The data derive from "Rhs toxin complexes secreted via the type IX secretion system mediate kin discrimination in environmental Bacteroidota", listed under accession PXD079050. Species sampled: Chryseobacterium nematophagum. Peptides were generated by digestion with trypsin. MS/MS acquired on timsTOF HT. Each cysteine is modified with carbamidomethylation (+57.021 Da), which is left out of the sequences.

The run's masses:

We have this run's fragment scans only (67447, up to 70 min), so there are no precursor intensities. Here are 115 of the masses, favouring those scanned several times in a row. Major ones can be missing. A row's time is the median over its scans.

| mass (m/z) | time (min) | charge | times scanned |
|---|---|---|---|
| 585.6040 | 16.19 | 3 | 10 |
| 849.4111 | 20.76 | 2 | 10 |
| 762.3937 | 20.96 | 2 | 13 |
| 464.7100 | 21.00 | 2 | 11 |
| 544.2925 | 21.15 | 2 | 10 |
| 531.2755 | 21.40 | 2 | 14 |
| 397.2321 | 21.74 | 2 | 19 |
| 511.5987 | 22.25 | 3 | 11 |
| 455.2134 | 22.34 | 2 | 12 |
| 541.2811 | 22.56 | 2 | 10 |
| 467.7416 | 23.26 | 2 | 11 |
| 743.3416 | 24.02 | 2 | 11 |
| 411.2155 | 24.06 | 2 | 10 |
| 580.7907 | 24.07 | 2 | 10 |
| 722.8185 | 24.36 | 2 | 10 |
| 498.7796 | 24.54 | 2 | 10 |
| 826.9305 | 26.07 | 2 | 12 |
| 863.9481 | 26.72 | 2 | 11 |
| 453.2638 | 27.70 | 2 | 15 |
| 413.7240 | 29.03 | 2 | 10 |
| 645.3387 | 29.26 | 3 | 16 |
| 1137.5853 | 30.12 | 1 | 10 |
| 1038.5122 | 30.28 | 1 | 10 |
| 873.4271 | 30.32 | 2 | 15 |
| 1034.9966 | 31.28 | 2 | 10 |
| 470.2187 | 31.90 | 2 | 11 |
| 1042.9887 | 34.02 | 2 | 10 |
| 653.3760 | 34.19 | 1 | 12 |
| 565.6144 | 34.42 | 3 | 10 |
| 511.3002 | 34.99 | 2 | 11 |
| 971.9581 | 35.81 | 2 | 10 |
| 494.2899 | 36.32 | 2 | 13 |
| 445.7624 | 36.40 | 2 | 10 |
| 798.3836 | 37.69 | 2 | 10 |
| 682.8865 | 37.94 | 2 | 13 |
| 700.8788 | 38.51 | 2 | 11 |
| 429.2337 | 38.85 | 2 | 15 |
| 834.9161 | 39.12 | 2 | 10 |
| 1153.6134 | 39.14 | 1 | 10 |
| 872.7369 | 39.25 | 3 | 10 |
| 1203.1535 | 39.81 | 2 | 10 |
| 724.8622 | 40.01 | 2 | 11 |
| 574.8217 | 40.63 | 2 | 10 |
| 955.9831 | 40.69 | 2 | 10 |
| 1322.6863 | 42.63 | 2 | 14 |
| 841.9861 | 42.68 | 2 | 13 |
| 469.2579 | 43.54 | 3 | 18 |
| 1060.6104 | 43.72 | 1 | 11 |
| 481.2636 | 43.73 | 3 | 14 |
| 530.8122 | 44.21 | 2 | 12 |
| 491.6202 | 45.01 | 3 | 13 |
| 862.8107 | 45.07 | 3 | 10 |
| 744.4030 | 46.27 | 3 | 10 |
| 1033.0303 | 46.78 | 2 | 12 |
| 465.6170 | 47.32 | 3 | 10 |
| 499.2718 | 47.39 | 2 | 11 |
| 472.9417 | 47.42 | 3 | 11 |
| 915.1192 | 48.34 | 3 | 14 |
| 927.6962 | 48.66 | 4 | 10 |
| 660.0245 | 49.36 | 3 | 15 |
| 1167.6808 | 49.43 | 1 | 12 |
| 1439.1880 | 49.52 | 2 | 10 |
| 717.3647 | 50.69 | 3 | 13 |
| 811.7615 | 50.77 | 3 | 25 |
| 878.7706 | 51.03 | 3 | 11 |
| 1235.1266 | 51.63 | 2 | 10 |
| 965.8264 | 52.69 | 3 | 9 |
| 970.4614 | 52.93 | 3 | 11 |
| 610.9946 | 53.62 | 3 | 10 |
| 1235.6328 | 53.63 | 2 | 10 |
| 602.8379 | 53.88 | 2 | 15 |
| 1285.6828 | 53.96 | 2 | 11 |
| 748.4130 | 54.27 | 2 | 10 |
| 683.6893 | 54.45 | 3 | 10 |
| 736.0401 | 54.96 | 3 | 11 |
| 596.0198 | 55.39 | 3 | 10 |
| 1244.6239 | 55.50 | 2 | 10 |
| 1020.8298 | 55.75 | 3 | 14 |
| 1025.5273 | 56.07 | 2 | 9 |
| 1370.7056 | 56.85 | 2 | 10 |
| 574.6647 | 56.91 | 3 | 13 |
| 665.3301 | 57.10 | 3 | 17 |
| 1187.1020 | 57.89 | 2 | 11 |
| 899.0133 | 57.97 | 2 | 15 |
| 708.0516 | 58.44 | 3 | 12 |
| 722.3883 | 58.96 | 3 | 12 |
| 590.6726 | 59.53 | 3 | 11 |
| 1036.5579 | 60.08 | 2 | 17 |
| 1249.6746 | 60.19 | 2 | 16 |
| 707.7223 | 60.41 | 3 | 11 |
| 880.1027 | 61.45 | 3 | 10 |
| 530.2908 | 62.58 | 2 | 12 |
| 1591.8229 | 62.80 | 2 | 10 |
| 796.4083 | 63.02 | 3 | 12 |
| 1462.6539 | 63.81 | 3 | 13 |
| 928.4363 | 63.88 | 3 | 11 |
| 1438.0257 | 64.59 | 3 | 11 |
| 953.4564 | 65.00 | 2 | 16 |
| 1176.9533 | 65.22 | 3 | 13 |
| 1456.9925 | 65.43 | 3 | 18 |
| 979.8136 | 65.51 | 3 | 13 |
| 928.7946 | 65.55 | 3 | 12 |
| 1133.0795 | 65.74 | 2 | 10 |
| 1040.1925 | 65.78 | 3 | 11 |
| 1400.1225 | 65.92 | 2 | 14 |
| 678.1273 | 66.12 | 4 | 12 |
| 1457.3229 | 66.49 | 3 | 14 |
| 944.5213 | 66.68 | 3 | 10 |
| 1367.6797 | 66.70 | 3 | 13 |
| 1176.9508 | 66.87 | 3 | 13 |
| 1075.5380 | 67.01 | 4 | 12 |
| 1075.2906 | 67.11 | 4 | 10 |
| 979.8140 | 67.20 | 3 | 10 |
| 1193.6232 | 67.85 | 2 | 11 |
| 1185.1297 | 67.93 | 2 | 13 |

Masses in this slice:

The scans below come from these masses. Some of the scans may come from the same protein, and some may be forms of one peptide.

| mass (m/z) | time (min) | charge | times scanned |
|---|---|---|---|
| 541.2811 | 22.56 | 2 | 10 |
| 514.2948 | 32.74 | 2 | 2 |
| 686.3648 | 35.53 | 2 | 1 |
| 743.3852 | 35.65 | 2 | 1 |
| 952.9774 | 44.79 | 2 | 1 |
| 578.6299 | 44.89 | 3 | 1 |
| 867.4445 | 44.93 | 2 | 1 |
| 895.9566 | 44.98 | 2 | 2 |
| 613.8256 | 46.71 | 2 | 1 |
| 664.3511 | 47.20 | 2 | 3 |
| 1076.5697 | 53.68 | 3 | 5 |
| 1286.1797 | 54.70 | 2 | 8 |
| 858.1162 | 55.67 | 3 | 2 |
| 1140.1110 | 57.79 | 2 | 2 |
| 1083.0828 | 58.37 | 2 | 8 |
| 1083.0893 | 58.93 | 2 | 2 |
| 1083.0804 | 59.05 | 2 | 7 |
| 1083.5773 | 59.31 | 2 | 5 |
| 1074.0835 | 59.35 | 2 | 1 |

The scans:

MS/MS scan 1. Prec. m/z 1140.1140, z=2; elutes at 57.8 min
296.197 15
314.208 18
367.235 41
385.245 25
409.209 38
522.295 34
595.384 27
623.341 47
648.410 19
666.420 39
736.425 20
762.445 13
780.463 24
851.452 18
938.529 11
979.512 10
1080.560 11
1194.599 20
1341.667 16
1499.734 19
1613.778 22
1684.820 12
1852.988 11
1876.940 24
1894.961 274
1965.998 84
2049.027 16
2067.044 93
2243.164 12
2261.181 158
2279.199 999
First choice: LVTAPLANGTFNTQDLTLFKD - 99%
Fragment annotation:
296.197 15 b3-H2O
314.208 18 b3
367.235 41 b4-H2O
385.245 25 b4
409.209 38 y3
522.295 34 y4
595.384 27 b6
623.341 47 y5
648.410 19 b7-H2O
666.420 39 b7
736.425 20 y6
762.445 13 b8-H2O
780.463 24 b8
851.452 18 y7
938.529 11 b10
979.512 10 y8
1080.560 11 y9
1194.599 20 y10
1341.667 16 y11
1499.734 19 y13
1613.778 22 y14
1684.820 12 y15
1852.988 11 b18-H2O
1876.940 24 y17-H2O
1894.961 274 y17
1965.998 84 y18
2049.027 16 y19-H2O
2067.044 93 y19
2243.164 12 n/a
2261.181 158 n/a
2279.199 999 precursor

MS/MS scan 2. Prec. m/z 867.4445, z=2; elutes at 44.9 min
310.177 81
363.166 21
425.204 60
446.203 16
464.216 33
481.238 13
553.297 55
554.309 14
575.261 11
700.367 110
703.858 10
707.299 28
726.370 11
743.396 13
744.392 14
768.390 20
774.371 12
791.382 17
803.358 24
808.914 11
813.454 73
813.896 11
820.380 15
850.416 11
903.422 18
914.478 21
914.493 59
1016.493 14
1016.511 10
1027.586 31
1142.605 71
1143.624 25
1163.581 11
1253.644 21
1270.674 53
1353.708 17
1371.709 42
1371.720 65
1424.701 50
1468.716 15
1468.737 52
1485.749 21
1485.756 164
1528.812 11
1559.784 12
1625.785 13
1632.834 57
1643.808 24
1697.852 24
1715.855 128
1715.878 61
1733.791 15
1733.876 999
First choice: TFNTQDLTLFKDYK - 99%
Fragment annotation:
310.177 81 y2
363.166 21 b3
425.204 60 y3
446.203 16 b4-H2O
464.216 33 b4
481.238 13 n/a
553.297 55 y4
554.309 14 n/a
575.261 11 n/a
700.367 110 y5
703.858 10 b12-H2O++
707.299 28 b6
726.370 11 n/a
743.396 13 y12++
744.392 14 n/a
768.390 20 n/a
774.371 12 n/a
791.382 17 n/a
803.358 24 b7-NH3
808.914 11 n/a
813.454 73 y6
813.896 11 n/a
820.380 15 b7
850.416 11 n/a
903.422 18 b8-H2O
914.478 21 n/a
914.493 59 y7
1016.493 14 n/a
1016.511 10 b9-H2O
1027.586 31 y8
1142.605 71 y9
1143.624 25 n/a
1163.581 11 b10-H2O
1253.644 21 y10-NH3
1270.674 53 y10
1353.708 17 y11-H2O
1371.709 42 n/a
1371.720 65 y11
1424.701 50 b12
1468.716 15 n/a
1468.737 52 y12-NH3
1485.749 21 n/a
1485.756 164 y12
1528.812 11 n/a
1559.784 12 n/a
1625.785 13 n/a
1632.834 57 y13
1643.808 24 n/a
1697.852 24 n/a
1715.855 128 n/a
1715.878 61 n/a
1733.791 15 n/a
1733.876 999 precursor

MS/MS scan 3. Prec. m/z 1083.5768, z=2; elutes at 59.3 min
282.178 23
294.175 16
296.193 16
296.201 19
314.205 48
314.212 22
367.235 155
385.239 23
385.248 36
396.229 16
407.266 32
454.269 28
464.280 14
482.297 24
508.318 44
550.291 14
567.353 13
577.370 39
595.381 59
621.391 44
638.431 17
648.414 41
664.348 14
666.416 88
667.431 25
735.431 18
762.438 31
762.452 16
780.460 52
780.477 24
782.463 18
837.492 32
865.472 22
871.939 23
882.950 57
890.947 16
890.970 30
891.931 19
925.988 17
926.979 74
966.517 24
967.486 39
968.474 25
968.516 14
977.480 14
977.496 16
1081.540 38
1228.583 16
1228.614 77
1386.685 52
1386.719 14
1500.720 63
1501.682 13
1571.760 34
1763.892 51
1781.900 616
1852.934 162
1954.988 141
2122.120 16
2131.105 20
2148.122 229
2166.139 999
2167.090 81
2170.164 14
Compared with scan 1, the neutral mass is about 113.07 Da lighter. Recurring here: that scan's b3, b4, b6, b7 and b8. Moved by the same mass: that scan's y10 to 1081.540 (y9 here), y11 to 1228.614 (y10 here), y13 to 1386.685 (y12 here), y14 to 1500.720 (y13 here), y15 to 1571.760 (y14 here).
First choice: LVTAPLANGTFN(deam)TQ(deam)DLTLFK - 98%
Fragment annotation:
282.178 23 n/a
294.175 16 n/a
296.193 16 b3-H2O
296.201 19 n/a
314.205 48 b3
314.212 22 n/a
367.235 155 b4-H2O
385.239 23 n/a
385.248 36 b4
396.229 16 n/a
407.266 32 y3
454.269 28 n/a
464.280 14 b5-H2O
482.297 24 b5
508.318 44 y4
550.291 14 n/a
567.353 13 n/a
577.370 39 b6-H2O
595.381 59 b6
621.391 44 y5
638.431 17 n/a
648.414 41 b7-H2O
664.348 14 n/a
666.416 88 b7
667.431 25 n/a
735.431 18 n/a
762.438 31 n/a
762.452 16 b8-H2O
780.460 52 b8
780.477 24 n/a
782.463 18 n/a
837.492 32 b9
865.472 22 y7
871.939 23 n/a
882.950 57 y16-NH3++
890.947 16 n/a
890.970 30 n/a
891.931 19 n/a
925.988 17 n/a
926.979 74 y17++
966.517 24 y8
967.486 39 n/a
968.474 25 n/a
968.516 14 n/a
977.480 14 n/a
977.496 16 y18++
1081.540 38 y9
1228.583 16 n/a
1228.614 77 y10
1386.685 52 y12
1386.719 14 n/a
1500.720 63 y13
1501.682 13 n/a
1571.760 34 y14
1763.892 51 y16-H2O
1781.900 616 y16
1852.934 162 y17
1954.988 141 n/a
2122.120 16 n/a
2131.105 20 n/a
2148.122 229 n/a
2166.139 999 precursor
2167.090 81 n/a
2170.164 14 n/a

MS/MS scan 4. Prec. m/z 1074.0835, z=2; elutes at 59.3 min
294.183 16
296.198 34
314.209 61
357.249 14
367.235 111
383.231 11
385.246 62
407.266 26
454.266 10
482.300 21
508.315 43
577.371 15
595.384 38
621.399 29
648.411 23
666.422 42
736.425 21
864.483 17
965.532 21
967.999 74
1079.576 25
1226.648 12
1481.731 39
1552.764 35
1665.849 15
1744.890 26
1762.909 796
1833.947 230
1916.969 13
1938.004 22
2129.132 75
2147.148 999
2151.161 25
Compared with scan 3, the neutral mass is about 18.99 Da lighter. The peaks in common include scan 3's b3, b4, b5, b6, b7, y3, y4 and y5. Shifted by that mass, divided by the ion's charge: that scan's y13 to 1481.731, y14 to 1552.764, y16 to 1762.909, y17 to 1833.947, y18++ to 967.999.
First choice: LVTAPLAN(-nh3)GTFNTQDLTLFK - 70%
Fragment annotation:
294.183 16 y2
296.198 34 b3-H2O
314.209 61 b3
357.249 14 a4
367.235 111 b4-H2O
383.231 11 int. TAPL
385.246 62 b4
407.266 26 y3
454.266 10 n/a
482.300 21 b5
508.315 43 y4
577.371 15 b6-H2O
595.384 38 b6
621.399 29 y5
648.411 23 b7-H2O
666.422 42 b7
736.425 21 y6
864.483 17 y7
965.532 21 y8
967.999 74 y18++
1079.576 25 y9
1226.648 12 y10
1481.731 39 y13
1552.764 35 y14
1665.849 15 y15
1744.890 26 y16-H2O
1762.909 796 y16
1833.947 230 y17
1916.969 13 y18-H2O
1938.004 22 n/a
2129.132 75 n/a
2147.148 999 precursor
2151.161 25 n/a

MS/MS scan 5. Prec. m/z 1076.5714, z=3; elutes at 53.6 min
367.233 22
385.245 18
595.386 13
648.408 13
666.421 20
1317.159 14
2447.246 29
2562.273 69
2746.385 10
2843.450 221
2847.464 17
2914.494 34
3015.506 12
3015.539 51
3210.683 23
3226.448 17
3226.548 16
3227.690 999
First choice: LVTAPLAN(deam)GTFNTQDLTLFKDYKLPSSSGK - 45%
Fragment annotation:
367.233 22 b4-H2O
385.245 18 b4
595.386 13 b6
648.408 13 b7-H2O
666.421 20 b7
1317.159 14 y24++
2447.246 29 y22
2562.273 69 y23
2746.385 10 y25
2843.450 221 y26
2847.464 17 n/a
2914.494 34 y27
3015.506 12 n/a
3015.539 51 y28
3210.683 23 n/a
3226.448 17 n/a
3226.548 16 n/a
3227.690 999 precursor

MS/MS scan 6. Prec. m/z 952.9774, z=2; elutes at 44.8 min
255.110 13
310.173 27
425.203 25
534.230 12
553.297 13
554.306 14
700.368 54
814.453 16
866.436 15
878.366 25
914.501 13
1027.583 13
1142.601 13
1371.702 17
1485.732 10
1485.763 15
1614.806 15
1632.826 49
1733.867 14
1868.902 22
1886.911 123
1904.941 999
Against scan 2, the neutral mass is about 171.07 Da heavier. Recurring here: scan 2's y4, y5, y7, y8, y9, y11, y12 and y13. Moved by the same mass: that scan's b3 to 534.230 (b5 here), b6 to 878.366 (b8 here).
First choice: NGTFNTQDLTLFKDYK - 99%
Fragment annotation:
255.110 13 b3-H2O
310.173 27 y2
425.203 25 y3
534.230 12 b5
553.297 13 y4
554.306 14 n/a
700.368 54 y5
814.453 16 n/a
866.436 15 n/a
878.366 25 b8
914.501 13 y7
1027.583 13 y8
1142.601 13 y9
1371.702 17 y11
1485.732 10 n/a
1485.763 15 y12
1614.806 15 y13-H2O
1632.826 49 y13
1733.867 14 y14
1868.902 22 n/a
1886.911 123 n/a
1904.941 999 precursor

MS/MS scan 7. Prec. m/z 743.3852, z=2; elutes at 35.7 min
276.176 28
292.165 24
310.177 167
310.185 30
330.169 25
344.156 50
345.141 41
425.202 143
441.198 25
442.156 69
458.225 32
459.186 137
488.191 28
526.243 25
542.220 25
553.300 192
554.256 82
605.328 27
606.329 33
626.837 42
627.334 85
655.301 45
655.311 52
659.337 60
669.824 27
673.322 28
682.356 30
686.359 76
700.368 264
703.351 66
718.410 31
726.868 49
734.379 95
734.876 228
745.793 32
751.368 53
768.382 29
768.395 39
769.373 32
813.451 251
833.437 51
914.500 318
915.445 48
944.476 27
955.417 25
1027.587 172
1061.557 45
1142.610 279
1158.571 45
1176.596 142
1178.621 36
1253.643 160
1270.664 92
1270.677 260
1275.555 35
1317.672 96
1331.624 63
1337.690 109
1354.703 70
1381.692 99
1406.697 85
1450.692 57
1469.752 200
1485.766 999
Against scan 2, the neutral mass is about 248.12 Da lighter. The peaks in common include scan 2's y3, y4, y5, y6, y7, y8, y9 and y10. Moved by the same mass: that scan's b6 to 459.186 (b4 here), b12 to 1176.596 (b10 here).
First choice: NTQDLTLFKDYK - 99%
Fragment annotation:
276.176 28 n/a
292.165 24 y2-H2O
310.177 167 y2
310.185 30 n/a
330.169 25 int. DLT
344.156 50 b3
345.141 41 int. TQD
425.202 143 y3
441.198 25 n/a
442.156 69 b4-NH3
458.225 32 int. TQDL
459.186 137 b4
488.191 28 n/a
526.243 25 n/a
542.220 25 n/a
553.300 192 y4
554.256 82 b5-H2O
605.328 27 n/a
606.329 33 n/a
626.837 42 y10-H2O++
627.334 85 y10-NH3++
655.301 45 b6-H2O
655.311 52 n/a
659.337 60 n/a
669.824 27 n/a
673.322 28 b6
682.356 30 y5-H2O
686.359 76 y11++
700.368 264 y5
703.351 66 n/a
718.410 31 n/a
726.868 49 n/a
734.379 95 precursor-H2O++
734.876 228 precursor-NH3++
745.793 32 n/a
751.368 53 n/a
768.382 29 n/a
768.395 39 b7-H2O
769.373 32 b7-NH3
813.451 251 y6
833.437 51 n/a
914.500 318 y7
915.445 48 b8-H2O
944.476 27 n/a
955.417 25 n/a
1027.587 172 y8
1061.557 45 b9
1142.610 279 y9
1158.571 45 b10-H2O
1176.596 142 b10
1178.621 36 n/a
1253.643 160 y10-NH3
1270.664 92 y10
1270.677 260 n/a
1275.555 35 n/a
1317.672 96 n/a
1331.624 63 n/a
1337.690 109 n/a
1354.703 70 y11-NH3
1381.692 99 n/a
1406.697 85 n/a
1450.692 57 n/a
1469.752 200 n/a
1485.766 999 precursor

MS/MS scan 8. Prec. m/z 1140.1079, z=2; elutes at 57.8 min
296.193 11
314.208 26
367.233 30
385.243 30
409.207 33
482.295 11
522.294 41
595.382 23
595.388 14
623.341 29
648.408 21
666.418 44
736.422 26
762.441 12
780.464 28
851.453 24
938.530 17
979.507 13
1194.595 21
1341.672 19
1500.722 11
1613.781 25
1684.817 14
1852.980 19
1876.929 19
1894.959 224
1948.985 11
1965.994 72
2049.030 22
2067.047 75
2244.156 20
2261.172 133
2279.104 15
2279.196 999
The same precursor as scan 1 and at about the same time. The peaks in common include that scan's y8, y10, y11, y14, y15, y17, y18 and y19.
First choice: LVTAPLANGTFNTQDLTLFKD - 99%
Fragment annotation:
296.193 11 b3-H2O
314.208 26 b3
367.233 30 b4-H2O
385.243 30 b4
409.207 33 y3
482.295 11 b5
522.294 41 y4
595.382 23 b6
595.388 14 n/a
623.341 29 y5
648.408 21 b7-H2O
666.418 44 b7
736.422 26 y6
762.441 12 b8-H2O
780.464 28 b8
851.453 24 y7
938.530 17 b10
979.507 13 y8
1194.595 21 y10
1341.672 19 y11
1500.722 11 n/a
1613.781 25 y14
1684.817 14 y15
1852.980 19 b18-H2O
1876.929 19 y17-H2O
1894.959 224 y17
1948.985 11 y18-NH3
1965.994 72 y18
2049.030 22 y19-H2O
2067.047 75 y19
2244.156 20 n/a
2261.172 133 n/a
2279.104 15 n/a
2279.196 999 precursor

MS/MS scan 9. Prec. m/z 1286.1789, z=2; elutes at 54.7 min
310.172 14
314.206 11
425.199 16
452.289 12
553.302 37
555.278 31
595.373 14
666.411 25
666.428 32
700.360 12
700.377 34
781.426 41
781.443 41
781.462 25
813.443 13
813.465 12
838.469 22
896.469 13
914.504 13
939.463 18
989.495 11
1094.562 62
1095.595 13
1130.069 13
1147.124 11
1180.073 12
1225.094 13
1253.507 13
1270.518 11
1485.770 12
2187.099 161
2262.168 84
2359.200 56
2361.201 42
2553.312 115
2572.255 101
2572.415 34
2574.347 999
Compared with scan 3, the neutral mass is about 405.20 Da heavier. Recurring here: scan 3's b3, b6 and b7. Moved by the same mass, divided by the ion's charge: that scan's y16 to 2187.099 (y19 here), y18++ to 1180.073 (y21++ here).
First choice: LVTAPLAN(deam)GTFNTQDLTLFKDYK - 98%
Fragment annotation:
310.172 14 y2
314.206 11 b3
425.199 16 y3
452.289 12 n/a
553.302 37 y4
555.278 31 int. PLAN(deam)GT
595.373 14 b6
666.411 25 b7
666.428 32 n/a
700.360 12 y5
700.377 34 n/a
781.426 41 n/a
781.443 41 b8
781.462 25 n/a
813.443 13 y6
813.465 12 n/a
838.469 22 b9
896.469 13 n/a
914.504 13 y7
939.463 18 n/a
989.495 11 n/a
1094.562 62 n/a
1095.595 13 n/a
1130.069 13 n/a
1147.124 11 n/a
1180.073 12 y21++
1225.094 13 n/a
1253.507 13 n/a
1270.518 11 n/a
1485.770 12 y12
2187.099 161 y19
2262.168 84 b21
2359.200 56 y21
2361.201 42 n/a
2553.312 115 n/a
2572.255 101 n/a
2572.415 34 n/a
2574.347 999 n/a

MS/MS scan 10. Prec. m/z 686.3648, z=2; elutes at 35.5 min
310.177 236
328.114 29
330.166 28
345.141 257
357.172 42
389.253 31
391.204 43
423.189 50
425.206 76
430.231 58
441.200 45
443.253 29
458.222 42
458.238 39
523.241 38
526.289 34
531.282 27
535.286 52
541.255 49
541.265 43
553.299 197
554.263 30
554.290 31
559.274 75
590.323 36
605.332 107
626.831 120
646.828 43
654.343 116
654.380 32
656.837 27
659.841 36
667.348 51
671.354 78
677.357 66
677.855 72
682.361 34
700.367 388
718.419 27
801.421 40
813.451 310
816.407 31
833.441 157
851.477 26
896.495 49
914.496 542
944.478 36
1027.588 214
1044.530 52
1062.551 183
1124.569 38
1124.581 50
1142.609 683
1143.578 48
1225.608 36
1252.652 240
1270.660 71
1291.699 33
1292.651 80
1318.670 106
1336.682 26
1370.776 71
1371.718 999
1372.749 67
Relative to scan 7, this peptide measures about 114.04 Da lighter. The peaks in common include that scan's y3, y4, y5, y6, y7, y8, y9 and y10. Moved by the same mass: scan 7's b4 to 345.141 (b3 here), b6 to 559.274 (b5 here), b10 to 1062.551 (b9 here).
First choice: TQDLTLFKDYK - 99%
Fragment annotation:
310.177 236 y2
328.114 29 b3-NH3
330.166 28 int. DLT
345.141 257 b3
357.172 42 n/a
389.253 31 int. LFK
391.204 43 n/a
423.189 50 n/a
425.206 76 y3
430.231 58 a4
441.200 45 b4-NH3
443.253 29 int. DLTL
458.222 42 b4
458.238 39 n/a
523.241 38 n/a
526.289 34 n/a
531.282 27 n/a
535.286 52 y4-H2O
541.255 49 n/a
541.265 43 b5-H2O
553.299 197 y4
554.263 30 int. FKDY
554.290 31 n/a
559.274 75 b5
590.323 36 n/a
605.332 107 n/a
626.831 120 y10-H2O++
646.828 43 n/a
654.343 116 b6-H2O
654.380 32 n/a
656.837 27 n/a
659.841 36 n/a
667.348 51 n/a
671.354 78 n/a
677.357 66 precursor-H2O++
677.855 72 precursor-NH3++
682.361 34 y5-H2O
700.367 388 y5
718.419 27 n/a
801.421 40 b7-H2O
813.451 310 y6
816.407 31 n/a
833.441 157 n/a
851.477 26 n/a
896.495 49 y7-H2O
914.496 542 y7
944.478 36 n/a
1027.588 214 y8
1044.530 52 b9-H2O
1062.551 183 b9
1124.569 38 n/a
1124.581 50 y9-H2O
1142.609 683 y9
1143.578 48 n/a
1225.608 36 b10
1252.652 240 y10-H2O
1270.660 71 y10
1291.699 33 n/a
1292.651 80 n/a
1318.670 106 n/a
1336.682 26 n/a
1370.776 71 n/a
1371.718 999 precursor
1372.749 67 n/a

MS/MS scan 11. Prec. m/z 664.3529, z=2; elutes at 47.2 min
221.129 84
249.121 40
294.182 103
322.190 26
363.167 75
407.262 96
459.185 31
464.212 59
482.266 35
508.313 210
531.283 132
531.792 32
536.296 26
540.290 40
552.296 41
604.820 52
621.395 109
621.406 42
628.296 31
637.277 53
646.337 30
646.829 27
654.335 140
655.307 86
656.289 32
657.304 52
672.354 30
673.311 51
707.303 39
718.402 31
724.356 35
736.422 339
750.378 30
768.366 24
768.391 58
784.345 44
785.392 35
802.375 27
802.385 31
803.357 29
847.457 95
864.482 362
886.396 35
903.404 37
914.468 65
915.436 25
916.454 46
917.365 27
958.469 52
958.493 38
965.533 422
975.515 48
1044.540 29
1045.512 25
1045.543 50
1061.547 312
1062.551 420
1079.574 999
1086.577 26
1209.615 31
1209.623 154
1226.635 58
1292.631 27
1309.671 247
Relative to scan 2, this peptide measures about 406.18 Da lighter. The peaks in common include scan 2's b3, b4 and b6. Shifted by that mass: scan 2's y5 to 294.182 (y2 here), y6 to 407.262 (y3 here), y7 to 508.313 (y4 here), y8 to 621.395 (y5 here), y9 to 736.422 (y6 here).
First choice: TFNTQDLTLFK - 99%
Fragment annotation:
221.129 84 a2
249.121 40 b2
294.182 103 y2
322.190 26 n/a
363.167 75 b3
407.262 96 y3
459.185 31 int. NTQD
464.212 59 b4
482.266 35 n/a
508.313 210 y4
531.283 132 y9-H2O++
531.792 32 n/a
536.296 26 n/a
540.290 40 y9++
552.296 41 n/a
604.820 52 y10-H2O++
621.395 109 y5
621.406 42 n/a
628.296 31 n/a
637.277 53 n/a
646.337 30 n/a
646.829 27 n/a
654.335 140 n/a
655.307 86 n/a
656.289 32 n/a
657.304 52 n/a
672.354 30 n/a
673.311 51 n/a
707.303 39 b6
718.402 31 y6-H2O
724.356 35 n/a
736.422 339 y6
750.378 30 n/a
768.366 24 n/a
768.391 58 n/a
784.345 44 n/a
785.392 35 n/a
802.375 27 b7-H2O
802.385 31 n/a
803.357 29 b7-NH3
847.457 95 y7-NH3
864.482 362 y7
886.396 35 n/a
903.404 37 n/a
914.468 65 n/a
915.436 25 n/a
916.454 46 n/a
917.365 27 n/a
958.469 52 n/a
958.493 38 n/a
965.533 422 y8
975.515 48 n/a
1044.540 29 n/a
1045.512 25 n/a
1045.543 50 n/a
1061.547 312 y9-H2O
1062.551 420 y9-NH3
1079.574 999 y9
1086.577 26 n/a
1209.615 31 y10-NH3
1209.623 154 n/a
1226.635 58 y10
1292.631 27 n/a
1309.671 247 n/a

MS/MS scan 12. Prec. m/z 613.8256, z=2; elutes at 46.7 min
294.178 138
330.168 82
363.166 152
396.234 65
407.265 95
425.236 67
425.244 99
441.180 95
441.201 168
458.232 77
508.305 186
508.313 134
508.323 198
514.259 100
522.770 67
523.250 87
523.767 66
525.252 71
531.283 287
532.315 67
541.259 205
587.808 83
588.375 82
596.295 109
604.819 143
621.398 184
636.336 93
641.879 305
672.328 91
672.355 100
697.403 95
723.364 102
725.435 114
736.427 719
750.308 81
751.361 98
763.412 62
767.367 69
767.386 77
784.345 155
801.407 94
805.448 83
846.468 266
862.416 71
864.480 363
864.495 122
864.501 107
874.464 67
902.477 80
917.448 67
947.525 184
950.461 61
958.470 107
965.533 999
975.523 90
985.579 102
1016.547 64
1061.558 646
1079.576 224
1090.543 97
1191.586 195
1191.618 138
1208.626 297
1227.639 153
Against scan 11, the neutral mass is about 101.05 Da lighter. Recurring here: that scan's y2, y3, y4, y5, y6, y7, y8 and y9. Shifted by that mass: that scan's b4 to 363.166 (b3 here).
First choice: FNTQDLTLFK - 99%
Fragment annotation:
294.178 138 y2
330.168 82 int. DLT
363.166 152 b3
396.234 65 n/a
407.265 95 y3
425.236 67 n/a
425.244 99 n/a
441.180 95 n/a
441.201 168 n/a
458.232 77 n/a
508.305 186 n/a
508.313 134 y4
508.323 198 n/a
514.259 100 n/a
522.770 67 n/a
523.250 87 n/a
523.767 66 n/a
525.252 71 n/a
531.283 287 y9-H2O++
532.315 67 n/a
541.259 205 n/a
587.808 83 n/a
588.375 82 n/a
596.295 109 n/a
604.819 143 precursor-H2O++
621.398 184 y5
636.336 93 n/a
641.879 305 n/a
672.328 91 n/a
672.355 100 n/a
697.403 95 n/a
723.364 102 n/a
725.435 114 n/a
736.427 719 y6
750.308 81 n/a
751.361 98 n/a
763.412 62 n/a
767.367 69 n/a
767.386 77 n/a
784.345 155 n/a
801.407 94 n/a
805.448 83 n/a
846.468 266 y7-H2O
862.416 71 n/a
864.480 363 y7
864.495 122 n/a
864.501 107 n/a
874.464 67 n/a
902.477 80 n/a
917.448 67 n/a
947.525 184 y8-H2O
950.461 61 n/a
958.470 107 n/a
965.533 999 y8
975.523 90 n/a
985.579 102 n/a
1016.547 64 n/a
1061.558 646 y9-H2O
1079.576 224 y9
1090.543 97 n/a
1191.586 195 n/a
1191.618 138 n/a
1208.626 297 n/a
1227.639 153 n/a

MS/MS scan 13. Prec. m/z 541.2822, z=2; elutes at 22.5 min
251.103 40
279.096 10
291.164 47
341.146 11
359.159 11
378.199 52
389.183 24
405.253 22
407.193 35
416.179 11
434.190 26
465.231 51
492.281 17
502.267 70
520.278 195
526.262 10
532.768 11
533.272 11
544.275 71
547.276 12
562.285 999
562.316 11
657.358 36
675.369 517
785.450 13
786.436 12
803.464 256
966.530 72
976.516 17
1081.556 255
First choice: DYKLPSSSGK - 99%
Fragment annotation:
251.103 40 a2
279.096 10 b2
291.164 47 y3
341.146 11 n/a
359.159 11 int. PSSS
378.199 52 y4
389.183 24 b3-H2O
405.253 22 int. YKL
407.193 35 b3
416.179 11 int. PSSSG
434.190 26 n/a
465.231 51 y5
492.281 17 a4
502.267 70 b4-H2O
520.278 195 b4
526.262 10 n/a
532.768 11 precursor-NH3++
533.272 11 precursor-NH3++ M+1
544.275 71 y6-H2O
547.276 12 n/a
562.285 999 y6
562.316 11 n/a
657.358 36 y7-H2O
675.369 517 y7
785.450 13 y8-H2O
786.436 12 y8-NH3
803.464 256 y8
966.530 72 y9
976.516 17 n/a
1081.556 255 precursor

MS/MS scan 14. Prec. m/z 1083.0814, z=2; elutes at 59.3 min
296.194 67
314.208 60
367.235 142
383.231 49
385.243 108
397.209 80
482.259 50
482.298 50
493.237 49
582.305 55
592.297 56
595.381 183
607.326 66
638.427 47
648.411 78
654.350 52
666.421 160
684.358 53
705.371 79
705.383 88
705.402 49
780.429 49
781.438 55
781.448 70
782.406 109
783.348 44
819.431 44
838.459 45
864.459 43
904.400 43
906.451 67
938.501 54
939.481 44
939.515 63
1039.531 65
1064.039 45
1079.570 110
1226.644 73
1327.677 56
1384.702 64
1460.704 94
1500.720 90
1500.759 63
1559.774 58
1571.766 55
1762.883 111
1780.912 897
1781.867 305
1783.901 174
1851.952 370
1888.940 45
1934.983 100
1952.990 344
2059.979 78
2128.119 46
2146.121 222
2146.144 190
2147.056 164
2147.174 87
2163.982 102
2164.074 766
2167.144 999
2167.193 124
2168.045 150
Relative to scan 3, the neutral mass is about 0.99 Da lighter. Recurring here: that scan's b3, b4, b5, b6 and b7. Shifted by that mass: that scan's y16 to 1780.912, y17 to 1851.952.
First choice: LVTAPLAN(deam)GTFNTQDLTLFK - 99%
Fragment annotation:
296.194 67 b3-H2O
314.208 60 b3
367.235 142 b4-H2O
383.231 49 int. TAPL
385.243 108 b4
397.209 80 int. PLAN(deam)
482.259 50 n/a
482.298 50 b5
493.237 49 n/a
582.305 55 n/a
592.297 56 n/a
595.381 183 b6
607.326 66 n/a
638.427 47 a7
648.411 78 b7-H2O
654.350 52 n/a
666.421 160 b7
684.358 53 y12-NH3++
705.371 79 n/a
705.383 88 n/a
705.402 49 n/a
780.429 49 n/a
781.438 55 n/a
781.448 70 b8
782.406 109 n/a
783.348 44 n/a
819.431 44 n/a
838.459 45 b9
864.459 43 n/a
904.400 43 n/a
906.451 67 n/a
938.501 54 n/a
939.481 44 n/a
939.515 63 b10
1039.531 65 n/a
1064.039 45 n/a
1079.570 110 y9
1226.644 73 y10
1327.677 56 y11
1384.702 64 y12
1460.704 94 n/a
1500.720 90 n/a
1500.759 63 n/a
1559.774 58 n/a
1571.766 55 n/a
1762.883 111 y16-H2O
1780.912 897 y16
1781.867 305 n/a
1783.901 174 n/a
1851.952 370 y17
1888.940 45 n/a
1934.983 100 y18-H2O
1952.990 344 y18
2059.979 78 n/a
2128.119 46 n/a
2146.121 222 n/a
2146.144 190 n/a
2147.056 164 n/a
2147.174 87 n/a
2163.982 102 n/a
2164.074 766 n/a
2167.144 999 n/a
2167.193 124 n/a
2168.045 150 n/a

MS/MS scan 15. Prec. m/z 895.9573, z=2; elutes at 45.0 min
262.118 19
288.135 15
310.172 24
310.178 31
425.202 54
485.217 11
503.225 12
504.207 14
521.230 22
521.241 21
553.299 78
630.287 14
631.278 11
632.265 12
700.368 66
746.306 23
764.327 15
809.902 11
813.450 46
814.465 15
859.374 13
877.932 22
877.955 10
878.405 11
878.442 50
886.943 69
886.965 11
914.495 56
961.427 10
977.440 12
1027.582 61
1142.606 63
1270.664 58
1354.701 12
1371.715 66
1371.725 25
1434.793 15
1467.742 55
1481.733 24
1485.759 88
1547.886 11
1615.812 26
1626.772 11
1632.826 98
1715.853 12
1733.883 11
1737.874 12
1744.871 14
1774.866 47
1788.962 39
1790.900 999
Relative to scan 2, this peptide measures about 57.03 Da heavier. The peaks in common include scan 2's y6, y7, y8, y9, y10, y11, y12 and y13. Shifted by that mass: scan 2's b4 to 521.241 (b5 here), b6 to 764.327 (b7 here), b12 to 1481.733 (b13 here).
First choice: GTFNTQDLTLFKDYK - 99%
Fragment annotation:
262.118 19 int. FN
288.135 15 b3-H2O
310.172 24 n/a
310.178 31 y2
425.202 54 y3
485.217 11 n/a
503.225 12 b5-H2O
504.207 14 b5-NH3
521.230 22 n/a
521.241 21 b5
553.299 78 y4
630.287 14 n/a
631.278 11 b6-H2O
632.265 12 b6-NH3
700.368 66 y5
746.306 23 b7-H2O
764.327 15 b7
809.902 11 n/a
813.450 46 y6
814.465 15 n/a
859.374 13 n/a
877.932 22 n/a
877.955 10 n/a
878.405 11 n/a
878.442 50 n/a
886.943 69 precursor-H2O++
886.965 11 n/a
914.495 56 y7
961.427 10 b9-NH3
977.440 12 n/a
1027.582 61 y8
1142.606 63 y9
1270.664 58 y10
1354.701 12 y11-NH3
1371.715 66 y11
1371.725 25 n/a
1434.793 15 n/a
1467.742 55 y12-H2O
1481.733 24 b13
1485.759 88 y12
1547.886 11 n/a
1615.812 26 y13-NH3
1626.772 11 b14-H2O
1632.826 98 y13
1715.853 12 y14-H2O
1733.883 11 y14
1737.874 12 n/a
1744.871 14 n/a
1774.866 47 n/a
1788.962 39 n/a
1790.900 999 precursor

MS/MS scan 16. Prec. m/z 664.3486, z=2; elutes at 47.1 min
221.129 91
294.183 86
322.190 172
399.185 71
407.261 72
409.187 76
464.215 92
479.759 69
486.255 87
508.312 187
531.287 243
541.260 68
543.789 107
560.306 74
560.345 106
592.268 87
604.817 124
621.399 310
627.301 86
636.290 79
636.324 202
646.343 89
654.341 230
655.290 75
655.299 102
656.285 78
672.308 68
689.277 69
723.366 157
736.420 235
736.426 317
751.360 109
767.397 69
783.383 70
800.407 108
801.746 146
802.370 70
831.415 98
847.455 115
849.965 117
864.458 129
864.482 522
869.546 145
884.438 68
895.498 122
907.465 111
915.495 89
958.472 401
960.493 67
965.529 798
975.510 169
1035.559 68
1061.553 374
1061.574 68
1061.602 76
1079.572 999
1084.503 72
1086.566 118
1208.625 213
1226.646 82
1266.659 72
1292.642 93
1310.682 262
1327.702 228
Same precursor as scan 11 and at about the same time. Shared peaks include that scan's y3, y4, y5, y6, y7, y8, y9 and y10.
First choice: TFNTQDLTLFK - 99%
Fragment annotation:
221.129 91 a2
294.183 86 y2
322.190 172 n/a
399.185 71 n/a
407.261 72 y3
409.187 76 n/a
464.215 92 b4
479.759 69 n/a
486.255 87 n/a
508.312 187 y4
531.287 243 y9-H2O++
541.260 68 n/a
543.789 107 n/a
560.306 74 n/a
560.345 106 n/a
592.268 87 b5
604.817 124 y10-H2O++
621.399 310 y5
627.301 86 n/a
636.290 79 n/a
636.324 202 n/a
646.343 89 n/a
654.341 230 n/a
655.290 75 n/a
655.299 102 n/a
656.285 78 n/a
672.308 68 n/a
689.277 69 b6-H2O
723.366 157 n/a
736.420 235 n/a
736.426 317 y6
751.360 109 n/a
767.397 69 n/a
783.383 70 n/a
800.407 108 n/a
801.746 146 n/a
802.370 70 b7-H2O
831.415 98 n/a
847.455 115 y7-NH3
849.965 117 n/a
864.458 129 n/a
864.482 522 y7
869.546 145 n/a
884.438 68 n/a
895.498 122 n/a
907.465 111 n/a
915.495 89 n/a
958.472 401 n/a
960.493 67 n/a
965.529 798 y8
975.510 169 n/a
1035.559 68 n/a
1061.553 374 y9-H2O
1061.574 68 n/a
1061.602 76 n/a
1079.572 999 y9
1084.503 72 n/a
1086.566 118 n/a
1208.625 213 y10-H2O
1226.646 82 y10
1266.659 72 n/a
1292.642 93 n/a
1310.682 262 n/a
1327.702 228 n/a

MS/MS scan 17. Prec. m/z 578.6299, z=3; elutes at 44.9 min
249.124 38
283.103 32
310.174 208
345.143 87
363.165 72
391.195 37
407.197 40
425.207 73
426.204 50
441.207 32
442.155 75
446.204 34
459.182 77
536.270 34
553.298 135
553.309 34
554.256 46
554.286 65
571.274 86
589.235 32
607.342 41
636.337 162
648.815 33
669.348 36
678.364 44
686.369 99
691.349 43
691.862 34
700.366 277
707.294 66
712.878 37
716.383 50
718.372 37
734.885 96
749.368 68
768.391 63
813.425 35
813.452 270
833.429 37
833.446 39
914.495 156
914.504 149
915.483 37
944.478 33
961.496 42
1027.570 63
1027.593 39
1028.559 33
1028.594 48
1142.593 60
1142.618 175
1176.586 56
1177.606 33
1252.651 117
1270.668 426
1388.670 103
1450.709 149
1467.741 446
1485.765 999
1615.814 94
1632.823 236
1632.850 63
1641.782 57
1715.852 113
The same neutral mass as scan 2, at another charge and at about the same time. The peaks in common include that scan's y5, y6, y7, y8, y9, y10, y12 and y13.
First choice: TFNTQDLTLFKDYK - 99%
Fragment annotation:
249.124 38 b2
283.103 32 n/a
310.174 208 y2
345.143 87 int. TQD
363.165 72 b3
391.195 37 int. FKD
407.197 40 y3-H2O
425.207 73 y3
426.204 50 n/a
441.207 32 n/a
442.155 75 n/a
446.204 34 b4-H2O
459.182 77 int. NTQD
536.270 34 y4-NH3
553.298 135 y4
553.309 34 n/a
554.256 46 n/a
554.286 65 n/a
571.274 86 n/a
589.235 32 n/a
607.342 41 n/a
636.337 162 n/a
648.815 33 n/a
669.348 36 n/a
678.364 44 n/a
686.369 99 y11++
691.349 43 n/a
691.862 34 n/a
700.366 277 y5
707.294 66 b6
712.878 37 n/a
716.383 50 n/a
718.372 37 n/a
734.885 96 n/a
749.368 68 n/a
768.391 63 n/a
813.425 35 n/a
813.452 270 y6
833.429 37 n/a
833.446 39 n/a
914.495 156 y7
914.504 149 n/a
915.483 37 n/a
944.478 33 n/a
961.496 42 n/a
1027.570 63 n/a
1027.593 39 y8
1028.559 33 n/a
1028.594 48 y8 M+1
1142.593 60 n/a
1142.618 175 y9
1176.586 56 n/a
1177.606 33 n/a
1252.651 117 y10-H2O
1270.668 426 y10
1388.670 103 n/a
1450.709 149 n/a
1467.741 446 y12-H2O
1485.765 999 y12
1615.814 94 y13-NH3
1632.823 236 y13
1632.850 63 n/a
1641.782 57 n/a
1715.852 113 n/a

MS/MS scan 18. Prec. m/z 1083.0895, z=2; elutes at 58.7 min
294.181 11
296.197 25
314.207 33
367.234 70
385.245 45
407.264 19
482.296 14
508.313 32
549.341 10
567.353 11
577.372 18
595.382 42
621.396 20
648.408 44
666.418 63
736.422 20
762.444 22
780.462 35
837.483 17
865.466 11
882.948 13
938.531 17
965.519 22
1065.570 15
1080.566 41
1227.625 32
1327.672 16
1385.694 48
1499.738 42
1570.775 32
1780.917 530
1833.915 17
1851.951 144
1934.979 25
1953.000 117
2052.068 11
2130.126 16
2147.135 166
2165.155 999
The same precursor as scan 14. A modification may sit on another residue here, which would move the fragments between the two sites. The peaks in common include scan 14's b3, b4, b5, b6, b7, y16, y17 and y18.
First choice: LVTAPLANGTFNTQ(deam)DLTLFK - 80%; LVTAPLANGTFN(deam)TQDLTLFK - 20%
Fragment annotation (top candidate):
294.181 11 y2
296.197 25 b3-H2O
314.207 33 b3
367.234 70 b4-H2O
385.245 45 b4
407.264 19 y3
482.296 14 b5
508.313 32 y4
549.341 10 n/a
567.353 11 n/a
577.372 18 b6-H2O
595.382 42 b6
621.396 20 y5
648.408 44 b7-H2O
666.418 63 b7
736.422 20 y6
762.444 22 b8-H2O
780.462 35 b8
837.483 17 b9
865.466 11 y7
882.948 13 n/a
938.531 17 b10
965.519 22 n/a
1065.570 15 n/a
1080.566 41 y9
1227.625 32 y10
1327.672 16 n/a
1385.694 48 y12
1499.738 42 y13
1570.775 32 y14
1780.917 530 y16
1833.915 17 n/a
1851.951 144 y17
1934.979 25 y18-H2O
1953.000 117 y18
2052.068 11 y19
2130.126 16 n/a
2147.135 166 n/a
2165.155 999 precursor

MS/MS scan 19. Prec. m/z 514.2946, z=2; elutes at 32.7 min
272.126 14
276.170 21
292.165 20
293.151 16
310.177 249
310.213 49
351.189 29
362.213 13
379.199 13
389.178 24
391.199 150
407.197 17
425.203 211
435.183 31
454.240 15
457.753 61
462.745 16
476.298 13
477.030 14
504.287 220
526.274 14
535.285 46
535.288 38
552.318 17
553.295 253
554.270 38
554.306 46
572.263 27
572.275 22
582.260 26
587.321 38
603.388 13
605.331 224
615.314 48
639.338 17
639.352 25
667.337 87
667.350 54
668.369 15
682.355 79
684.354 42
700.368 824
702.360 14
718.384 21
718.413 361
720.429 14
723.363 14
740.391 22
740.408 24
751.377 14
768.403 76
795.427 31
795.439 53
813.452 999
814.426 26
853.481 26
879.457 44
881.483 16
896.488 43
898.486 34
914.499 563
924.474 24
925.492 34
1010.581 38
Compared with scan 10, the neutral mass is about 344.14 Da lighter. Shared peaks include that scan's y2, y3, y4, y5, y6 and y7. Moved by the same mass: that scan's b9 to 718.413 (b6 here), b10 to 881.483 (b7 here).
First choice: LTLFKDYK - 99%
Fragment annotation:
272.126 14 n/a
276.170 21 int. FK
292.165 20 y2-H2O
293.151 16 y2-NH3
310.177 249 y2
310.213 49 b3-H2O
351.189 29 n/a
362.213 13 n/a
379.199 13 n/a
389.178 24 n/a
391.199 150 int. FKD
407.197 17 y3-H2O
425.203 211 y3
435.183 31 n/a
454.240 15 n/a
457.753 61 y7++
462.745 16 n/a
476.298 13 n/a
477.030 14 n/a
504.287 220 n/a
526.274 14 n/a
535.285 46 n/a
535.288 38 y4-H2O
552.318 17 n/a
553.295 253 y4
554.270 38 n/a
554.306 46 n/a
572.263 27 n/a
572.275 22 n/a
582.260 26 n/a
587.321 38 n/a
603.388 13 b5
605.331 224 n/a
615.314 48 n/a
639.338 17 n/a
639.352 25 n/a
667.337 87 n/a
667.350 54 n/a
668.369 15 n/a
682.355 79 y5-H2O
684.354 42 n/a
700.368 824 y5
702.360 14 n/a
718.384 21 n/a
718.413 361 b6
720.429 14 n/a
723.363 14 n/a
740.391 22 n/a
740.408 24 n/a
751.377 14 n/a
768.403 76 n/a
795.427 31 n/a
795.439 53 y6-H2O
813.452 999 y6
814.426 26 n/a
853.481 26 a7
879.457 44 n/a
881.483 16 b7
896.488 43 y7-H2O
898.486 34 n/a
914.499 563 y7
924.474 24 n/a
925.492 34 n/a
1010.581 38 n/a

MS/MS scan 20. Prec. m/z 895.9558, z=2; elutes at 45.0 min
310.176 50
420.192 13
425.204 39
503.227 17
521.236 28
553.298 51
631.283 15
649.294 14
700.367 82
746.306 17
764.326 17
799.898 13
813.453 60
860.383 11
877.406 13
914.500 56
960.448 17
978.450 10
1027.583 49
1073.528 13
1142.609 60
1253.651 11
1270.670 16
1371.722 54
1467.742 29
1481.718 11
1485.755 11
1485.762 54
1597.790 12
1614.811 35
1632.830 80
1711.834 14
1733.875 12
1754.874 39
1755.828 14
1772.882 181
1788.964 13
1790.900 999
The same precursor as scan 15 and at about the same time. Shared peaks include that scan's y7, y8, y9, y10, y11, y12, y13 and y14.
First choice: GTFNTQDLTLFKDYK - 99%
Fragment annotation:
310.176 50 y2
420.192 13 b4
425.204 39 y3
503.227 17 b5-H2O
521.236 28 b5
553.298 51 y4
631.283 15 b6-H2O
649.294 14 b6
700.367 82 y5
746.306 17 b7-H2O
764.326 17 b7
799.898 13 n/a
813.453 60 y6
860.383 11 b8-NH3
877.406 13 b8
914.500 56 y7
960.448 17 b9-H2O
978.450 10 b9
1027.583 49 y8
1073.528 13 b10-H2O
1142.609 60 y9
1253.651 11 y10-NH3
1270.670 16 y10
1371.722 54 y11
1467.742 29 y12-H2O
1481.718 11 b13
1485.755 11 y12
1485.762 54 n/a
1597.790 12 n/a
1614.811 35 y13-H2O
1632.830 80 y13
1711.834 14 n/a
1733.875 12 y14
1754.874 39 n/a
1755.828 14 n/a
1772.882 181 n/a
1788.964 13 n/a
1790.900 999 precursor

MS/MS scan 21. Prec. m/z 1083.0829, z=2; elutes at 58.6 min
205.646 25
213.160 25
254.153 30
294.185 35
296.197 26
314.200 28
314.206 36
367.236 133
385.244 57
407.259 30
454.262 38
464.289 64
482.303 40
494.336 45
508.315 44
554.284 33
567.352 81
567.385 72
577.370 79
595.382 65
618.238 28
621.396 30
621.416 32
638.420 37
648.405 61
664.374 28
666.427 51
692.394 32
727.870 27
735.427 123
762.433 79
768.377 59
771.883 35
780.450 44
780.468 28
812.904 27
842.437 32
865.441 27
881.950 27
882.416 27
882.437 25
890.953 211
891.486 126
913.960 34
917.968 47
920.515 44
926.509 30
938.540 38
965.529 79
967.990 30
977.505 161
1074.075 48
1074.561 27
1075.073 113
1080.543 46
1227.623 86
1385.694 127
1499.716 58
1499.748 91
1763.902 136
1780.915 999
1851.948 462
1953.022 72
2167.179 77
Same precursor as scan 14. A modification may sit on another residue here, which would move the fragments between the two sites. The peaks in common include scan 14's b3, b4, b5, b6, b7, y16, y17 and y18.
First choice: LVTAPLANGTFN(deam)TQDLTLFK - 95%
Fragment annotation:
205.646 25 n/a
213.160 25 b2
254.153 30 n/a
294.185 35 y2
296.197 26 b3-H2O
314.200 28 n/a
314.206 36 b3
367.236 133 b4-H2O
385.244 57 b4
407.259 30 y3
454.262 38 n/a
464.289 64 b5-H2O
482.303 40 b5
494.336 45 n/a
508.315 44 y4
554.284 33 n/a
567.352 81 n/a
567.385 72 a6
577.370 79 b6-H2O
595.382 65 b6
618.238 28 n/a
621.396 30 y5
621.416 32 n/a
638.420 37 a7
648.405 61 b7-H2O
664.374 28 n/a
666.427 51 b7
692.394 32 n/a
727.870 27 n/a
735.427 123 n/a
762.433 79 n/a
768.377 59 n/a
771.883 35 n/a
780.450 44 n/a
780.468 28 b8
812.904 27 n/a
842.437 32 y15++
865.441 27 n/a
881.950 27 y16-H2O++
882.416 27 n/a
882.437 25 y16-NH3++
890.953 211 y16++
891.486 126 n/a
913.960 34 n/a
917.968 47 y17-NH3++
920.515 44 b10-H2O
926.509 30 n/a
938.540 38 b10
965.529 79 y8
967.990 30 y18-H2O++
977.505 161 n/a
1074.075 48 precursor-H2O++
1074.561 27 precursor-NH3++
1075.073 113 n/a
1080.543 46 y9
1227.623 86 y10
1385.694 127 y12
1499.716 58 n/a
1499.748 91 y13
1763.902 136 y16-NH3
1780.915 999 y16
1851.948 462 y17
1953.022 72 y18
2167.179 77 n/a

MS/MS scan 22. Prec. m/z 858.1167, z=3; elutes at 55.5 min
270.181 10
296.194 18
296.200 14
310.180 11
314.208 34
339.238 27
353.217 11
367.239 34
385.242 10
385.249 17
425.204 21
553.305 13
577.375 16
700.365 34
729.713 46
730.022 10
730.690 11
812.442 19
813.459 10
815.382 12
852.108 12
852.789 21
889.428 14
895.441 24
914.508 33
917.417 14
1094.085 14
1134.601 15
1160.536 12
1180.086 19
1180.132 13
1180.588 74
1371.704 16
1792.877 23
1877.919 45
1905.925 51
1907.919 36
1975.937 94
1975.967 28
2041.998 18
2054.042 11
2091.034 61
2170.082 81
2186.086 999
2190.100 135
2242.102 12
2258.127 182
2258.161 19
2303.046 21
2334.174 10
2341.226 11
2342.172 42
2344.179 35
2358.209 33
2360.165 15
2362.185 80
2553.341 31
First choice: LVTAPLAN(deam)GTFN(deam)TQDLTLFKDYK - 50%; LVTAPLANGTFN(deam)TQDLTLFKDYK selected as M+1 - 20%; LVTAPLAN(deam)GTFNTQ(deam)DLTLFKDYK - 15%; LVTAPLANGTFN(deam)TQ(deam)DLTLFKDYK - 10%
Fragment annotation (top candidate):
270.181 10 n/a
296.194 18 n/a
296.200 14 b3-H2O
310.180 11 y2
314.208 34 b3
339.238 27 n/a
353.217 11 n/a
367.239 34 b4-H2O
385.242 10 b4
385.249 17 n/a
425.204 21 y3
553.305 13 y4
577.375 16 b6-H2O
700.365 34 y5
729.713 46 n/a
730.022 10 n/a
730.690 11 n/a
812.442 19 n/a
813.459 10 y6
815.382 12 n/a
852.108 12 precursor-H2O+++
852.789 21 n/a
889.428 14 n/a
895.441 24 n/a
914.508 33 y7
917.417 14 n/a
1094.085 14 n/a
1134.601 15 n/a
1160.536 12 n/a
1180.086 19 n/a
1180.132 13 n/a
1180.588 74 y21++
1371.704 16 y11
1792.877 23 n/a
1877.919 45 n/a
1905.925 51 n/a
1907.919 36 n/a
1975.937 94 n/a
1975.967 28 n/a
2041.998 18 n/a
2054.042 11 n/a
2091.034 61 y18
2170.082 81 y19-H2O
2186.086 999 n/a
2190.100 135 n/a
2242.102 12 y20-NH3
2258.127 182 n/a
2258.161 19 n/a
2303.046 21 n/a
2334.174 10 n/a
2341.226 11 n/a
2342.172 42 y21-H2O
2344.179 35 n/a
2358.209 33 n/a
2360.165 15 y21
2362.185 80 n/a
2553.341 31 n/a

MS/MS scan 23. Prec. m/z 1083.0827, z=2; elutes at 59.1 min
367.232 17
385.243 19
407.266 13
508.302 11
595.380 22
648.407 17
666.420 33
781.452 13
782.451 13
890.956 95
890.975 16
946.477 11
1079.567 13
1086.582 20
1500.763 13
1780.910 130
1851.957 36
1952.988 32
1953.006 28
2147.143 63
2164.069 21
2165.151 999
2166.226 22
Same precursor as scan 21 and at about the same time. A modification may sit on another residue here, which would move the fragments between the two sites. Shared peaks include scan 21's b4, b6, b7, y3, y16, y16++, y17 and y18.
First choice: LVTAPLAN(deam)GTFNTQDLTLFK - 90%
Fragment annotation:
367.232 17 b4-H2O
385.243 19 b4
407.266 13 y3
508.302 11 n/a
595.380 22 b6
648.407 17 b7-H2O
666.420 33 b7
781.452 13 b8
782.451 13 b8 M+1
890.956 95 y16++
890.975 16 n/a
946.477 11 n/a
1079.567 13 y9
1086.582 20 b11
1500.763 13 n/a
1780.910 130 y16
1851.957 36 y17
1952.988 32 y18
1953.006 28 n/a
2147.143 63 n/a
2164.069 21 n/a
2165.151 999 precursor
2166.226 22 n/a

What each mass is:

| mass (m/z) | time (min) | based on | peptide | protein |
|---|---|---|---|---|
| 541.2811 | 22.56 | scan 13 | DYKLPSSSGK | Uncharacterized protein (A0A3M7LFH3) |
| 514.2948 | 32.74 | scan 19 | LTLFKDYK | Uncharacterized protein (A0A3M7LFH3) |
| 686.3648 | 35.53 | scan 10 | TQDLTLFKDYK | Uncharacterized protein (A0A3M7LFH3) |
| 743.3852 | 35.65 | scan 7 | NTQDLTLFKDYK | Uncharacterized protein (A0A3M7LFH3) |
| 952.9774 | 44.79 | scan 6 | NGTFNTQDLTLFKDYK | Uncharacterized protein (A0A3M7LFH3) |
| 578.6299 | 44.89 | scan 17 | TFNTQDLTLFKDYK | Uncharacterized protein (A0A3M7LFH3) |
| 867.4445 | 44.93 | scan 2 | TFNTQDLTLFKDYK | Uncharacterized protein (A0A3M7LFH3) |
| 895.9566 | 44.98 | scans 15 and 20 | GTFNTQDLTLFKDYK | Uncharacterized protein (A0A3M7LFH3) |
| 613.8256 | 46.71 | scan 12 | FNTQDLTLFK | Uncharacterized protein (A0A3M7LFH3) |
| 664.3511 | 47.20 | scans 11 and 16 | TFNTQDLTLFK | Uncharacterized protein (A0A3M7LFH3) |
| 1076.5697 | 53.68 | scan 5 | LVTAPLAN(deam)GTFNTQDLTLFKDYKLPSSSGK (only a guess) | Uncharacterized protein (A0A3M7LFH3), if the peptide is right |
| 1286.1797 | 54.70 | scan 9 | LVTAPLAN(deam)GTFNTQDLTLFKDYK | Uncharacterized protein (A0A3M7LFH3) |
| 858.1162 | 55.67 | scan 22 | LVTAPLAN(deam)GTFN(deam)TQDLTLFKDYK (modification uncertain) | Uncharacterized protein (A0A3M7LFH3) |
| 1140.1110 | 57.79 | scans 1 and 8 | LVTAPLANGTFNTQDLTLFKD | Uncharacterized protein (A0A3M7LFH3) |
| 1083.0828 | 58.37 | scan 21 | LVTAPLANGTFN(deam)TQDLTLFK | Uncharacterized protein (A0A3M7LFH3) |
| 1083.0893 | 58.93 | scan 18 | LVTAPLANGTFNTQ(deam)DLTLFK (site uncertain) | Uncharacterized protein (A0A3M7LFH3) |
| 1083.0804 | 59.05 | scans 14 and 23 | LVTAPLAN(deam)GTFNTQDLTLFK | Uncharacterized protein (A0A3M7LFH3) |
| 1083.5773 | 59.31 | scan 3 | LVTAPLANGTFN(deam)TQ(deam)DLTLFK | Uncharacterized protein (A0A3M7LFH3) |
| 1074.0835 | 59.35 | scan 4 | LVTAPLAN(-nh3)GTFNTQDLTLFK (uncertain) | Uncharacterized protein (A0A3M7LFH3), if the peptide is right |

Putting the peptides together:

- Scans 1, 2, 3, 6, 7, 8, 9, 10, 11, 12, 13, 14, 15, 16, 17, 18, 19, 20, 21, 22 and 23: 12 peptides of Uncharacterized protein (D1632_05035, A0A3M7LFH3). These scans cover residues 498-527 of its 733 residues. Scans 4 and 5 may belong here too.